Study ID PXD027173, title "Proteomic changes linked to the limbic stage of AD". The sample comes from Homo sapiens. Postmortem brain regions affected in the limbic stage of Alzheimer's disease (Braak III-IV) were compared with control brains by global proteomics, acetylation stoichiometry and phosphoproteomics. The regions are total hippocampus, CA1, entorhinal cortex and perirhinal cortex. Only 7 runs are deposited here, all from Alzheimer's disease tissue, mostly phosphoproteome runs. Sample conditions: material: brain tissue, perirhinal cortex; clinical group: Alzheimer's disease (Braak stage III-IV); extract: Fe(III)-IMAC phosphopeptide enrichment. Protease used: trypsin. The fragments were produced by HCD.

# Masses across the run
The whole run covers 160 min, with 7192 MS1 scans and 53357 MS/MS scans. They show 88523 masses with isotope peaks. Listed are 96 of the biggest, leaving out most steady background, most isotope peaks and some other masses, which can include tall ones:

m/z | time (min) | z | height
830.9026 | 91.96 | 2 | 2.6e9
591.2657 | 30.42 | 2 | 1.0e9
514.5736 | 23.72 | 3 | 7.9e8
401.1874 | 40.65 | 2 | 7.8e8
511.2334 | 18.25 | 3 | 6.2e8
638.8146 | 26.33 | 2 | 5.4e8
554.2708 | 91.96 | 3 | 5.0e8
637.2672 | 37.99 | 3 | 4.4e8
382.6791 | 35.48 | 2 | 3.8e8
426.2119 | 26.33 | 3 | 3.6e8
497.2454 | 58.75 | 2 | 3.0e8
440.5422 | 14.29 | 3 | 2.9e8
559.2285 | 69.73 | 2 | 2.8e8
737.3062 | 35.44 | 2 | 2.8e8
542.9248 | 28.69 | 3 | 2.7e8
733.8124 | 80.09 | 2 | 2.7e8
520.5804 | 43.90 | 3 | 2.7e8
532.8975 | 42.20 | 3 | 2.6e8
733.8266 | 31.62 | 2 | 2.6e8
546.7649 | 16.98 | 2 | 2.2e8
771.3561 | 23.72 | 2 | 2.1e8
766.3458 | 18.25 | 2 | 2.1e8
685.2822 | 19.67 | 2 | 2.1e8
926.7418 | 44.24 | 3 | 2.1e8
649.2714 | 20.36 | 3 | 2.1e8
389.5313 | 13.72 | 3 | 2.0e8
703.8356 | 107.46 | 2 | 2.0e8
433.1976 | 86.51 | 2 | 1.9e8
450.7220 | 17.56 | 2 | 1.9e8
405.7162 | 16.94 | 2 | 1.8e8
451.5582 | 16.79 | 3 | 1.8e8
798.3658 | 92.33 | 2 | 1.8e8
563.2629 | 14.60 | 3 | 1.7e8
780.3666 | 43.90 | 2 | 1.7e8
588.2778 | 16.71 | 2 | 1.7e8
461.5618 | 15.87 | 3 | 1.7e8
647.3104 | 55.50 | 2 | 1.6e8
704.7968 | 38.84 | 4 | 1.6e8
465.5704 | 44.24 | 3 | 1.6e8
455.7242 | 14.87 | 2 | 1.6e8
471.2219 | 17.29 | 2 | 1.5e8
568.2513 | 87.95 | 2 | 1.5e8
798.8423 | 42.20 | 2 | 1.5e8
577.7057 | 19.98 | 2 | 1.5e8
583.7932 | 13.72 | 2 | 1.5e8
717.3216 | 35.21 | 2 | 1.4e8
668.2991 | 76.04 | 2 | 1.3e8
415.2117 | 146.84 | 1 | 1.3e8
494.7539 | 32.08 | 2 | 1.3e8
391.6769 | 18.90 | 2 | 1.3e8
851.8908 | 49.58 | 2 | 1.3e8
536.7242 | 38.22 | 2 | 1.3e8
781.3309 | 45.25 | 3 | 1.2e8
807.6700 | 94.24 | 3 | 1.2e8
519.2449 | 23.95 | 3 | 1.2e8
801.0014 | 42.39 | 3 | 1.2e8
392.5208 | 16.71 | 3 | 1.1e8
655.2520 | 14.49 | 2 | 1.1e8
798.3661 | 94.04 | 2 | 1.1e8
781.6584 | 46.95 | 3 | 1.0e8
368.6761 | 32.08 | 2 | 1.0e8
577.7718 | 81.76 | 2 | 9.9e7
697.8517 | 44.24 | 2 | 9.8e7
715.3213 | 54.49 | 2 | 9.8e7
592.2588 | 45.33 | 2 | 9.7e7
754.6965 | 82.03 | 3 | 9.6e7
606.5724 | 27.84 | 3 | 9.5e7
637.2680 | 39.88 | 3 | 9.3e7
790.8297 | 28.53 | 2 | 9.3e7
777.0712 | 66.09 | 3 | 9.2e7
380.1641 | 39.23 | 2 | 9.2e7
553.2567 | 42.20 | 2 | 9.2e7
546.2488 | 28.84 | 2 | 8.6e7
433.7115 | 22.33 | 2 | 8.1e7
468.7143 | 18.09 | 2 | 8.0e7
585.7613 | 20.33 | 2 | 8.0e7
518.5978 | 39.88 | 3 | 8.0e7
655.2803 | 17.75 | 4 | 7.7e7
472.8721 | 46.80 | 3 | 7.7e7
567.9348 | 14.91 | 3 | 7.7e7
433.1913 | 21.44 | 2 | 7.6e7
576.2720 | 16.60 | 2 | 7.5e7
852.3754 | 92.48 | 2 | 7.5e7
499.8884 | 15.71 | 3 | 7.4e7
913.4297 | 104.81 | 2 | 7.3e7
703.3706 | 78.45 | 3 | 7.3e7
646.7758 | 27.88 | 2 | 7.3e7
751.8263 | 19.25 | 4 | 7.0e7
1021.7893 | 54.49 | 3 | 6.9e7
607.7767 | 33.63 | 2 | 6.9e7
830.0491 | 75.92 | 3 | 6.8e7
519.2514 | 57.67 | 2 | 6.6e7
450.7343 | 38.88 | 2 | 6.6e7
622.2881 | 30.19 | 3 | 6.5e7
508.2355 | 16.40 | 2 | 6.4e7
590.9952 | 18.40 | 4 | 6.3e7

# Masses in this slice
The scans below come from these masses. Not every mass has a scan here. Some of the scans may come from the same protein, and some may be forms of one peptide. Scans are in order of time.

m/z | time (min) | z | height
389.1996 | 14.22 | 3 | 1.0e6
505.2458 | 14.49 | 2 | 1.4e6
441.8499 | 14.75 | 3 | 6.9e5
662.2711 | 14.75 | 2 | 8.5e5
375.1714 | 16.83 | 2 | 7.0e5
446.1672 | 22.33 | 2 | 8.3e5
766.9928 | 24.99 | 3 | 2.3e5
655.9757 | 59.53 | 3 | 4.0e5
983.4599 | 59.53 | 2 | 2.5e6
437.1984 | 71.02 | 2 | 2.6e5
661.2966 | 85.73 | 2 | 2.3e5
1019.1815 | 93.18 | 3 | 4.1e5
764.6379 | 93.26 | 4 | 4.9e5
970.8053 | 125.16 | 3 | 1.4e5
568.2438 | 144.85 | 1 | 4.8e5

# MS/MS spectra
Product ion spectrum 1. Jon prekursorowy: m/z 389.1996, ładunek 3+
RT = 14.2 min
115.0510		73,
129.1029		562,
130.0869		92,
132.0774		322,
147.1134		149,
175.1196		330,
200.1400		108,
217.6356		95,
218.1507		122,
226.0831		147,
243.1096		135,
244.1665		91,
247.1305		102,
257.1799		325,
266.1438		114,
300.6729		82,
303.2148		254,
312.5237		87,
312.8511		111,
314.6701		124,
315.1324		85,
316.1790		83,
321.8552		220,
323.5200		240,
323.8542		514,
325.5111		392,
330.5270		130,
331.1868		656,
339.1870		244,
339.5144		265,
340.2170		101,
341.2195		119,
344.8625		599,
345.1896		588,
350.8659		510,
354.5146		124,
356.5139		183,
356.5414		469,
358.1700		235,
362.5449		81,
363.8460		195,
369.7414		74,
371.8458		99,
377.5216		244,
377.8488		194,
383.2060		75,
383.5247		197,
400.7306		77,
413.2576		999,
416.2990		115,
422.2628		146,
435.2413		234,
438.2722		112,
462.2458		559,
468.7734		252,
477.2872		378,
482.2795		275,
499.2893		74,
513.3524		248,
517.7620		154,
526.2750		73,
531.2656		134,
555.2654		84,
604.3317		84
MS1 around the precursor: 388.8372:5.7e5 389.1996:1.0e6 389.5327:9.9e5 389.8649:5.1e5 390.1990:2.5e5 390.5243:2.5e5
Fragment ions: 175.1196 y1+, 303.2148 y2+, 416.2990 y3+, 513.3524 y4+, 257.1799 y4++, 462.2458 y7++, 526.2750 y8++, 243.1096 b2+, 200.1400 y3-NH3++, 369.7414 y6-H3PO4++, 413.2576 y7-H3PO4++, 477.2872 y8-H3PO4++, 517.7620 y8-NH3++, 226.0831 b2-NH3+, 555.2654 b5-H3PO4+, 383.2060 b7-H3PO4++, 356.5414 p-H3PO4+++, 383.5247 p-NH3+++
Matches: {"NQSRS[+79.9663]PIKR": "probable"}

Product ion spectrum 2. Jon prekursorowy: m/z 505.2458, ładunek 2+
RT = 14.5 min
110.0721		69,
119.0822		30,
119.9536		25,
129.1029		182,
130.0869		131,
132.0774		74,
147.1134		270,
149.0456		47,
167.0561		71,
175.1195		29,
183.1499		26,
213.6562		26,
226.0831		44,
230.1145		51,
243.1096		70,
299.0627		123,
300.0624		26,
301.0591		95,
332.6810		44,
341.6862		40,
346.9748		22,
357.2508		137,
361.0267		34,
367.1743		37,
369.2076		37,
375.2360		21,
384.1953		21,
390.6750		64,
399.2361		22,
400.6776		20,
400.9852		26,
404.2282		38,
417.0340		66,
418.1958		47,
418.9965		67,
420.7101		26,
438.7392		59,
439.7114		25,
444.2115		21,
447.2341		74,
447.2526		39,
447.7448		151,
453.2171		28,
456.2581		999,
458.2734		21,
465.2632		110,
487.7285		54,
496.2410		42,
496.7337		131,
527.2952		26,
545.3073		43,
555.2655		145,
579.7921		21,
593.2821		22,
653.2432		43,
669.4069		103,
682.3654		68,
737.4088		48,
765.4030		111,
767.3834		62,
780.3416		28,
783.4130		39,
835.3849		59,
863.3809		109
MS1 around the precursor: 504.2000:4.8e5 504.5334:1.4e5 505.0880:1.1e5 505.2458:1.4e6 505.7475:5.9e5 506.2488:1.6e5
Relative to scan 1, this peptide measures about 156.10 Da lighter. Recurring here: that scan's b2+. Shifted by that mass, divided by the ion's charge: that scan's y2+ to 147.1134 (y1+ here), y4+ to 357.2508 (y3+ here), y7++ to 384.1953 (y6++ here).
Fragment ions: 147.1134 y1+, 357.2508 y3+, 767.3834 y6+, 384.1953 y6++, 243.1096 b2+, 653.2432 b5+, 863.3809 b7+, 129.1029 y1-H2O+, 130.0869 y1-NH3+, 669.4069 y6-H3PO4+, 399.2361 y7-H3PO4++, 439.7114 y7-NH3++, 226.0831 b2-NH3+, 555.2655 b5-H3PO4+, 765.4030 b7-H3PO4+, 835.3849 a7+, 456.2581 p-H3PO4++, 496.2410 p-H2O++, 496.7337 p-NH3++
Matches: {"NQSRS[+79.9663]PIK": "probable", "NQS[+79.9663]RSPIK": "unlikely"}

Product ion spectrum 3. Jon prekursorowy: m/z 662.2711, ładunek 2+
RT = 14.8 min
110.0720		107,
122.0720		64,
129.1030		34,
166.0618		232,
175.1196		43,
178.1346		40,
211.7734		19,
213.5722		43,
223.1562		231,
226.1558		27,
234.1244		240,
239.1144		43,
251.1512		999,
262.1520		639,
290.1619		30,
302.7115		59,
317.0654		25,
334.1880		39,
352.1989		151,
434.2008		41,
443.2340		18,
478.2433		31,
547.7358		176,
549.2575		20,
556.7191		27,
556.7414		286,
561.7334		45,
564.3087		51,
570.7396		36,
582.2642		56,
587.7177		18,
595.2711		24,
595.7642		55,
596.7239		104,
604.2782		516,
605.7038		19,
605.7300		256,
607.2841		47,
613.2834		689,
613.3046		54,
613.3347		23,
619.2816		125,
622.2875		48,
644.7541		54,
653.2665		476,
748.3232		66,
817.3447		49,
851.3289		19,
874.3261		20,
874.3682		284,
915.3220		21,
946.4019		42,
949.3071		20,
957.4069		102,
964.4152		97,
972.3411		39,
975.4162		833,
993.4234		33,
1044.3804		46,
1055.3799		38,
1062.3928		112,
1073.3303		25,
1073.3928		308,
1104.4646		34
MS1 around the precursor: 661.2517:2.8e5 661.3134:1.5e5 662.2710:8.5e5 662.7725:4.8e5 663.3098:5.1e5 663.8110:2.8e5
Fragment ions: 175.1196 y1+, 262.1520 y2+, 434.2008 y4+, 619.2816 y6+, 748.3232 y7+, 915.3220 y8+, 972.3411 y9+, 1073.3928 y10+, 605.7300 y11++, 251.1512 b2+, 352.1989 b3+, 1062.3928 b10+, 817.3447 y8-H3PO4+, 874.3682 y9-H3PO4+, 975.4162 y10-H3PO4+, 1055.3799 y10-H2O+, 556.7414 y11-H3PO4++, 596.7239 y11-H2O++, 334.1880 b3-H2O+, 478.2433 b5-H3PO4+, 607.2841 b6-H3PO4+, 964.4152 b10-H3PO4+, 1044.3804 b10-H2O+, 223.1562 a2+, 613.2834 p-H3PO4++, 653.2665 p-H2O++, 239.1144 internal HT, 110.0720 imm(H)
Matches: {"LHTGS[+79.9663]EGQGDSR": "confident"}

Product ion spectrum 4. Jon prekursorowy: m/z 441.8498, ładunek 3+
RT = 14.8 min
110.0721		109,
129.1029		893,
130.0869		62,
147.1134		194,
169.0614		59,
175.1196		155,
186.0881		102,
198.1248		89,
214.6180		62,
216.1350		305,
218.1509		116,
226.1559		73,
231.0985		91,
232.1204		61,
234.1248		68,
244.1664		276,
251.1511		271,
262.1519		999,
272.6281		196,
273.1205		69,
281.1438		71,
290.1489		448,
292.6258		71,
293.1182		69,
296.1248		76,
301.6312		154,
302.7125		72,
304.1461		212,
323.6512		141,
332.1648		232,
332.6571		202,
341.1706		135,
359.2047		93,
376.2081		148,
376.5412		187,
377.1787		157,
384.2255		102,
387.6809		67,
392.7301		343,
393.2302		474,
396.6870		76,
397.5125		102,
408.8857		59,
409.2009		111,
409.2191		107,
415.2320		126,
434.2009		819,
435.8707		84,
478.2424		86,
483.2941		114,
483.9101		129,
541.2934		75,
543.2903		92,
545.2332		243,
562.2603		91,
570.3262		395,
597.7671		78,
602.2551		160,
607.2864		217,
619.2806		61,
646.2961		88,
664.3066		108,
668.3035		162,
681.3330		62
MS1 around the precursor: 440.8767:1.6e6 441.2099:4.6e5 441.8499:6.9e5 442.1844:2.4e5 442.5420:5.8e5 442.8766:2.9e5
Same neutral mass as scan 3, at another charge and at about the same time. Shared peaks include scan 3's b2+, y1+, y2+, y4+ and y6+.
Fragment ions: 175.1196 y1+, 262.1519 y2+, 377.1787 y3+, 434.2009 y4+, 562.2603 y5+, 619.2806 y6+, 251.1511 b2+, 409.2191 b4+, 545.2332 y5-NH3+, 272.6281 y5-H2O++, 273.1205 y5-NH3++, 602.2551 y6-NH3+, 301.6312 y6-NH3++, 478.2424 b5-H3PO4+, 607.2864 b6-H3PO4+, 304.1461 b6-H3PO4++, 664.3066 b7-H3PO4+, 332.6571 b7-H3PO4++, 396.6870 b8-H3PO4++, 110.0721 imm(H)
Matches: {"LHTGS[+79.9663]EGQGDSR": "probable", "LHT[+79.9663]GSEGQGDSR": "unlikely"}

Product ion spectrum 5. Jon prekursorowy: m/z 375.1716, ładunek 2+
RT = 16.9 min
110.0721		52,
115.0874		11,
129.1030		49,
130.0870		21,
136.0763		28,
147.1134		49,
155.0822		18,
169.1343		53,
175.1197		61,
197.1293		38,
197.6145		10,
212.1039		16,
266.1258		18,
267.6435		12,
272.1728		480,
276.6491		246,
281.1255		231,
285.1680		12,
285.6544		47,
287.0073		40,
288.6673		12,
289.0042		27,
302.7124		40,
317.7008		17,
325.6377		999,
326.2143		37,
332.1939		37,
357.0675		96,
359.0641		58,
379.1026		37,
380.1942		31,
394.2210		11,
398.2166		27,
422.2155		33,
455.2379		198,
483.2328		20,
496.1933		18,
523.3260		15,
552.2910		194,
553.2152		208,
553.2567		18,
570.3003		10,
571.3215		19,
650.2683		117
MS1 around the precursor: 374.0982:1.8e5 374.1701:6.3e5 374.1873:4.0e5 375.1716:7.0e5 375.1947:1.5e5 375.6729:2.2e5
Fragment ions: 175.1197 y1+, 272.1728 y2+, 496.1933 y4+, 553.2152 y5+, 650.2683 y6+, 325.6377 y6++, 197.1293 b2+, 398.2166 y4-H3PO4+, 455.2379 y5-H3PO4+, 552.2910 y6-H3PO4+, 276.6491 y6-H3PO4++, 380.1942 b5-H3PO4+, 169.1343 a2+, 155.0822 internal PG, 212.1039 internal PGG, 379.1026 internal PGGS[+79.9663]
Matches: {"VPGGS[+79.9663]PR": "confident"}

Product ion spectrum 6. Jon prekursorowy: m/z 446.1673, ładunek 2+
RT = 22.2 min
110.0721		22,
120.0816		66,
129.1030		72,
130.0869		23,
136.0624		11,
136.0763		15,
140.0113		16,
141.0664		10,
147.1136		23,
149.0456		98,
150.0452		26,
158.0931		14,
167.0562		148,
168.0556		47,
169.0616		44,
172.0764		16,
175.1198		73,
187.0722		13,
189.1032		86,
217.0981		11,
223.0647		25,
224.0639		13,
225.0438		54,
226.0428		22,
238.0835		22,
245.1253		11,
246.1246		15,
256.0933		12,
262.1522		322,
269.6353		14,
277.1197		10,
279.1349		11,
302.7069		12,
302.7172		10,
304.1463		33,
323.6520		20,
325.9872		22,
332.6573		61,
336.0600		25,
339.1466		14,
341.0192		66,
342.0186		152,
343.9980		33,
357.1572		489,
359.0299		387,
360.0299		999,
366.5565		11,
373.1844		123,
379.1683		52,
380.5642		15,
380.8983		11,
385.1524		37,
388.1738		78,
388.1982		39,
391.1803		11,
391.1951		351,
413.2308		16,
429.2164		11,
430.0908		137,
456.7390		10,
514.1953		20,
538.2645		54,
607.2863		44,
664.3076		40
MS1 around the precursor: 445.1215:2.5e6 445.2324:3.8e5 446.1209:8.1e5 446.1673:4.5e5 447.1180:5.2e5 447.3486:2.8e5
Fragment ions: 175.1198 y1+, 262.1522 y2+, 391.1951 y3+, 538.2645 y4+, 269.6353 y4++, 187.0722 b2+, 158.0931 y1-NH3+, 245.1253 y2-NH3+, 373.1844 y3-H2O+, 607.2863 y5-H3PO4+, 304.1463 y5-H3PO4++, 664.3076 y6-H3PO4+, 332.6573 y6-H3PO4++, 169.0616 b2-H2O+, 256.0933 b3-H3PO4+, 336.0600 b3-H2O+, 120.0816 imm(F)
Matches: {"EGS[+79.9663]FESR": "confident"}

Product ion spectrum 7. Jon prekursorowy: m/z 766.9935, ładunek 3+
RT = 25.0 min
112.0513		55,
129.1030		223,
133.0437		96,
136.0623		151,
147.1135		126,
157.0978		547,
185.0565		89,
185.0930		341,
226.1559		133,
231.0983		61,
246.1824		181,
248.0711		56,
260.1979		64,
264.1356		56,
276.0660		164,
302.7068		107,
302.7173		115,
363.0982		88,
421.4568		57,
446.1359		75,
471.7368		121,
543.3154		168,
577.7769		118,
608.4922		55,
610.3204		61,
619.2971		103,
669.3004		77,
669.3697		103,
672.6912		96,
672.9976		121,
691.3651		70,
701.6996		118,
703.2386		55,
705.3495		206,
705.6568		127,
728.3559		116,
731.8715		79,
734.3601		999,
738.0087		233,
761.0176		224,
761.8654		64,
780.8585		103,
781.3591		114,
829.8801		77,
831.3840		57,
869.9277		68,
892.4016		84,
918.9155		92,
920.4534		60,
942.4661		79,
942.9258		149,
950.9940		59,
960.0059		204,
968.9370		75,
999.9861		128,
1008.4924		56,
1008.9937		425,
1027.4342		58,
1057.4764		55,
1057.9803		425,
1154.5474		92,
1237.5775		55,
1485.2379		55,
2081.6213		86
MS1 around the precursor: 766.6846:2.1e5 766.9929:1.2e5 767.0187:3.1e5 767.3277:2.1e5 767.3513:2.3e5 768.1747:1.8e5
Fragment ions: 147.1135 y1+, 260.1979 y2+, 691.3651 y6+, 942.4661 y9+, 471.7368 y9++, 1154.5474 y11+, 577.7769 y11++, 780.8585 y14++, 831.3840 y15++, 968.9370 y18++, 276.0660 b2+, 363.0982 b3+, 129.1030 y1-H2O+, 1237.5775 y12-H3PO4+, 619.2971 y12-H3PO4++, 731.8715 y14-H3PO4++, 446.1359 b4-H2O+, 133.0437 a1+, 248.0711 a2+, 781.3591 y14++ M+1
Matches: {"C[+57.0215]DSTSSTPKT[+79.9663]PDGGHSSQEIK": "confident"}

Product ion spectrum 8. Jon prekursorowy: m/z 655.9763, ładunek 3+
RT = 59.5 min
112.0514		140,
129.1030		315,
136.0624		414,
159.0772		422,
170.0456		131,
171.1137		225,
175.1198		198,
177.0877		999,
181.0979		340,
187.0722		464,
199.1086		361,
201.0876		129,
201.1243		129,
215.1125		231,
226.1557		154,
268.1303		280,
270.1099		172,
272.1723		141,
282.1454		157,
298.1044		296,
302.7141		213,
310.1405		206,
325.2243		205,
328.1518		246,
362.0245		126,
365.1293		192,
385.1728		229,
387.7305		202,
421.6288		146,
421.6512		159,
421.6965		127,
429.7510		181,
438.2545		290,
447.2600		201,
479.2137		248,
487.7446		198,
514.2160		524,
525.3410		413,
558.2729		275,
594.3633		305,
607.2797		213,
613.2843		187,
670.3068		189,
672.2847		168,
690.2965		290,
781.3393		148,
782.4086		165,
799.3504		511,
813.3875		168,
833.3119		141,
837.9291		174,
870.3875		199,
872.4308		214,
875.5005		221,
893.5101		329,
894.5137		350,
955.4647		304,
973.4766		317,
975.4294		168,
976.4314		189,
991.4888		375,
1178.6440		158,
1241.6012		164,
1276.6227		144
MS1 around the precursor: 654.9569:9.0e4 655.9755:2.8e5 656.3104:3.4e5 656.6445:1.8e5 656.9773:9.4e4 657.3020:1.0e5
Fragment ions: 177.0877 y2+, 690.2965 y7+, 975.4294 y10+, 226.1557 b2+, 325.2243 b3+, 525.3410 b5+, 991.4888 b9+, 1276.6227 b12+, 159.0772 y2-H2O+, 672.2847 y7-H2O+, 594.3633 b6-H3PO4+, 872.4308 b8-H2O+, 893.5101 b9-H3PO4+, 973.4766 b9-H2O+, 447.2600 b9-H3PO4++, 1178.6440 b12-H3PO4+, 310.1405 internal PTE-H2O, 328.1518 internal PTE, 385.1728 internal PTEG, 514.2160 internal PTEGE, 613.2843 internal PTSPTE, 894.5137 b9-H3PO4+ M+1, 976.4314 y10+ M+1
Matches: {"KPVTVS[+79.9663]PTTPTSPTEGEAS": "probable"}

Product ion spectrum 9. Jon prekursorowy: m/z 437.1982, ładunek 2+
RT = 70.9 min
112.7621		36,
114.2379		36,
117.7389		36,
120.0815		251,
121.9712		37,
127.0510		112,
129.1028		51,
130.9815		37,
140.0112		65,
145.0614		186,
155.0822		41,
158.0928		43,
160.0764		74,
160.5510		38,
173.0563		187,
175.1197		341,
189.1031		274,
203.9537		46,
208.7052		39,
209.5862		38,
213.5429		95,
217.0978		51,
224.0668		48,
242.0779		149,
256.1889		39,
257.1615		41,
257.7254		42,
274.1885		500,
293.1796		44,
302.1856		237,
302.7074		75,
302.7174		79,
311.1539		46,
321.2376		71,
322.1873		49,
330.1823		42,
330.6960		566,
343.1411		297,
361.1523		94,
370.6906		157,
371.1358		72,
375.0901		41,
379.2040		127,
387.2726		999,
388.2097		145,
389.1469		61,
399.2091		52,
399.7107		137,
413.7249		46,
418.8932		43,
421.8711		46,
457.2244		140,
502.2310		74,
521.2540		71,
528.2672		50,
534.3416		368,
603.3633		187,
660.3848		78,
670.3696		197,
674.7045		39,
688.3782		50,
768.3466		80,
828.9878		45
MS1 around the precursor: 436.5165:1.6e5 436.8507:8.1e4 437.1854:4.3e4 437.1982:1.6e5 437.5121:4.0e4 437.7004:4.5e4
Fragment ions: 175.1197 y1+, 274.1885 y2+, 387.2726 y3+, 534.3416 y4+, 173.0563 b2+, 158.0928 y1-NH3+, 257.1615 y2-NH3+, 603.3633 y5-H3PO4+, 302.1856 y5-H3PO4++, 660.3848 y6-H3PO4+, 330.6960 y6-H3PO4++, 242.0779 b3-H3PO4+, 389.1469 b4-H3PO4+, 502.2310 b5-H3PO4+, 145.0614 a2+, 388.2097 p-H3PO4++, 120.0815 imm(F)
Matches: {"DGS[+79.9663]FLVR": "probable"}

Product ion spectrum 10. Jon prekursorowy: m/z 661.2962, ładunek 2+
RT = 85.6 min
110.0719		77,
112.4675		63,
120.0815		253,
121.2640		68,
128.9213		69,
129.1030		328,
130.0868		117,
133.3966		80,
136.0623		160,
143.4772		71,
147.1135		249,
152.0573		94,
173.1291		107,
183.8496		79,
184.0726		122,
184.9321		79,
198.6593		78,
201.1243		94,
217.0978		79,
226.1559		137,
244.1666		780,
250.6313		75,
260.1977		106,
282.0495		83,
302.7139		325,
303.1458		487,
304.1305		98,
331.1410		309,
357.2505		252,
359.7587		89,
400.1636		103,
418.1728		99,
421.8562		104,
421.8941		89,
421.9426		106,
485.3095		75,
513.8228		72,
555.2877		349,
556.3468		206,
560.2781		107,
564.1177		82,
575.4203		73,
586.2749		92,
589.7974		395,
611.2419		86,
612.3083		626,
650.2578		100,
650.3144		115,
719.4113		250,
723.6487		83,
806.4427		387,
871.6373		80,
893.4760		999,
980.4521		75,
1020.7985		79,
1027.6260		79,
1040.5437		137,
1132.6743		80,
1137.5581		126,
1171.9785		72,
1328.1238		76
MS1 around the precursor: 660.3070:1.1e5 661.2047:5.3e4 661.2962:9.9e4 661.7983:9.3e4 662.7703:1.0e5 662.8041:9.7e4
Fragment ions: 147.1135 y1+, 244.1666 y2+, 357.2505 y3+, 485.3095 y4+, 556.3468 y5+, 719.4113 y6+, 806.4427 y7+, 893.4760 y8+, 1040.5437 y9+, 282.0495 b2+, 129.1030 y1-H2O+, 130.0868 y1-NH3+, 226.1559 y2-H2O+, 555.2877 y10-H3PO4++, 184.0726 b2-H3PO4+, 331.1410 b3-H3PO4+, 418.1728 b4-H3PO4+, 980.4521 b9-H3PO4+, 612.3083 p-H3PO4++, 120.0815 imm(F)
Matches: {"NS[+79.9663]FSSYAQLPK": "confident"}

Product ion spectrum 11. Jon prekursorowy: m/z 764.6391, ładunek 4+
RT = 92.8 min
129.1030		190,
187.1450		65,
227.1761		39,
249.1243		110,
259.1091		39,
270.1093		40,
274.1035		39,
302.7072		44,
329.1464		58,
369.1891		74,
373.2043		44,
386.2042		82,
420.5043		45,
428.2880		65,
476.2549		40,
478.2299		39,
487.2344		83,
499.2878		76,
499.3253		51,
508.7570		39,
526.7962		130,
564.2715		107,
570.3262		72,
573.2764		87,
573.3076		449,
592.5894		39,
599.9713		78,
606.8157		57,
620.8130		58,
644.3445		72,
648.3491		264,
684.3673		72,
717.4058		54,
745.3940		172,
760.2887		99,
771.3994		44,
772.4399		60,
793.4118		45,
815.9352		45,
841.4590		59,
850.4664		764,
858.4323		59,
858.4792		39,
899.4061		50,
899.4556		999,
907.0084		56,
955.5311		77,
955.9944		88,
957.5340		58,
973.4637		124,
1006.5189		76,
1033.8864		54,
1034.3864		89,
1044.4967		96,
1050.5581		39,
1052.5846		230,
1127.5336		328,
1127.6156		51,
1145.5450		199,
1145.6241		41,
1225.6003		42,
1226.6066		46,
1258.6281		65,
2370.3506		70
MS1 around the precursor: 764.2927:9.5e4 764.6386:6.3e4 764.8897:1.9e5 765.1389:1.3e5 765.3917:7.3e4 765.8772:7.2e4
Fragment ions: 476.2549 y4+, 573.3076 y5+, 644.3445 y6+, 745.3940 y7+, 373.2043 y7++, 858.4792 y8+, 955.5311 y9+, 1052.5846 y10+, 526.7962 y10++, 793.4118 y14++, 899.4556 y16++, 599.9713 y16+++, 955.9944 y17++, 1006.5189 y18++, 386.2042 b3+, 499.2878 b4+, 570.3262 b5+, 684.3673 b6+, 771.3994 b7+, 858.4323 b8+, 973.4637 b9+, 487.2344 b9++, 1044.4967 b10+, 1145.5450 b11+, 573.2764 b11++, 1258.6281 b12+, 129.1030 y1-H2O+, 850.4664 y16-H3PO4++, 907.0084 y17-H3PO4++, 957.5340 y18-H3PO4++, 478.2299 b9-H2O++, 1127.5336 b11-H2O+, 564.2715 b11-H2O++, 620.8130 b12-H2O++, 274.1035 internal SDA, 369.1891 internal PDR
Matches: {"KQELANSSDATLPDRPLS[+79.9663]PPLTAPPTMK": "confident"}

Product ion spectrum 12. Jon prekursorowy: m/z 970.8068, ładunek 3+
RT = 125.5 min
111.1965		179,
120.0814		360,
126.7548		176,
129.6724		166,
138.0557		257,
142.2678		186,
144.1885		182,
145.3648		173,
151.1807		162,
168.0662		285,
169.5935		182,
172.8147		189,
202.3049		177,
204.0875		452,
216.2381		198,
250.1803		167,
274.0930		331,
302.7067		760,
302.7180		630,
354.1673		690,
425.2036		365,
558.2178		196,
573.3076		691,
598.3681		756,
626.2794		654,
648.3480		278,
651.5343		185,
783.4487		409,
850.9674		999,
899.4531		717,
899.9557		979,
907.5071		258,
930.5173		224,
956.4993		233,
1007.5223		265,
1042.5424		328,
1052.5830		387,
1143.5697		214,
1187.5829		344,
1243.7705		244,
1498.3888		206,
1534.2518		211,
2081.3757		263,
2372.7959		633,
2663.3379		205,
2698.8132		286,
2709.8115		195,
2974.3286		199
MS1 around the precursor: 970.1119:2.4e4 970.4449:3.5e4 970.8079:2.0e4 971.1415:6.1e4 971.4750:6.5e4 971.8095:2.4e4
Relative to scan 11, the neutral mass is about 145.13 Da lighter. Recurring here: scan 11's y5+, y10+ and y16++. Shifted by that mass: that scan's b4+ to 354.1673 (b3+ here), b5+ to 425.2036 (b4+ here), b7+ to 626.2794 (b6+ here).
Fragment ions: 573.3076 y5+, 1052.5830 y10+, 899.4531 y16++, 354.1673 b3+, 425.2036 b4+, 626.2794 b6+, 899.9557 y16++ M+1
Matches: {"[-17.0265]-QELANSSDATLPDRPLS[+79.9663]PPLTAPPTMK": "possible"}

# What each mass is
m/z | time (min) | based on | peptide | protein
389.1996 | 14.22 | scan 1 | NQSRS[+79.9663]PIKR | RAP1GAP2
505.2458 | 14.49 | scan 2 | NQSRS[+79.9663]PIK (site uncertain) | RAP1GAP2
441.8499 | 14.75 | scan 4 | LHTGS[+79.9663]EGQGDSR (site uncertain) | RAP1GAP2
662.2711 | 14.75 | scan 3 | LHTGS[+79.9663]EGQGDSR | RAP1GAP2
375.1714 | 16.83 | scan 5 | VPGGS[+79.9663]PR | DYNC1LI1 (or a close relative)
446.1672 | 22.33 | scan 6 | EGS[+79.9663]FESR | PLCG1
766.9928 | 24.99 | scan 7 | C[+57.0215]DSTSSTPKT[+79.9663]PDGGHSSQEIK | RAP1GAP2
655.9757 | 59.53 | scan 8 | KPVTVS[+79.9663]PTTPTSPTEGEAS | DYNC1LI1
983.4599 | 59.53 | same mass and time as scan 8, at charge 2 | KPVTVS[+79.9663]PTTPTSPTEGEAS | DYNC1LI1
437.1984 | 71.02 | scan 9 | DGS[+79.9663]FLVR | PLCG1 (or a close relative)
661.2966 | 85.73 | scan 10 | NS[+79.9663]FSSYAQLPK | VIPAS39
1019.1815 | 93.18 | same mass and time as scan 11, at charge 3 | KQELANSSDATLPDRPLS[+79.9663]PPLTAPPTMK | RAP1GAP2
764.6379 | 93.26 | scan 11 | KQELANSSDATLPDRPLS[+79.9663]PPLTAPPTMK | RAP1GAP2
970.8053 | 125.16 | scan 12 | [-17.0265]-QELANSSDATLPDRPLS[+79.9663]PPLTAPPTMK (uncertain) | RAP1GAP2, if the peptide is right
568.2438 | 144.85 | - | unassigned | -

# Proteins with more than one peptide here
- Scans 1, 2, 3, 4, 7 and 11: 5 peptides of Rap1 GTPase-activating protein 2 (RAP1GAP2, Q684P5). These scans cover residues 28-55, 554-562, 570-581 and 584-604 of its 730 residues. Scan 12 may belong here too.
- Scans 5 and 8: 2 peptides of Cytoplasmic dynein 1 light intermediate chain 1 (DYNC1LI1, Q9Y6G9). These scans cover residues 401-407 and 505-523 of its 523 residues. 1 of the peptides could also come from a close relative.
- Scans 6 and 9: 2 peptides of 1-phosphatidylinositol 4,5-bisphosphate phosphodiesterase gamma-1 (PLCG1, P19174). These scans cover residues 580-586 and 1246-1252 of its 1290 residues. 1 of the peptides could also come from a close relative.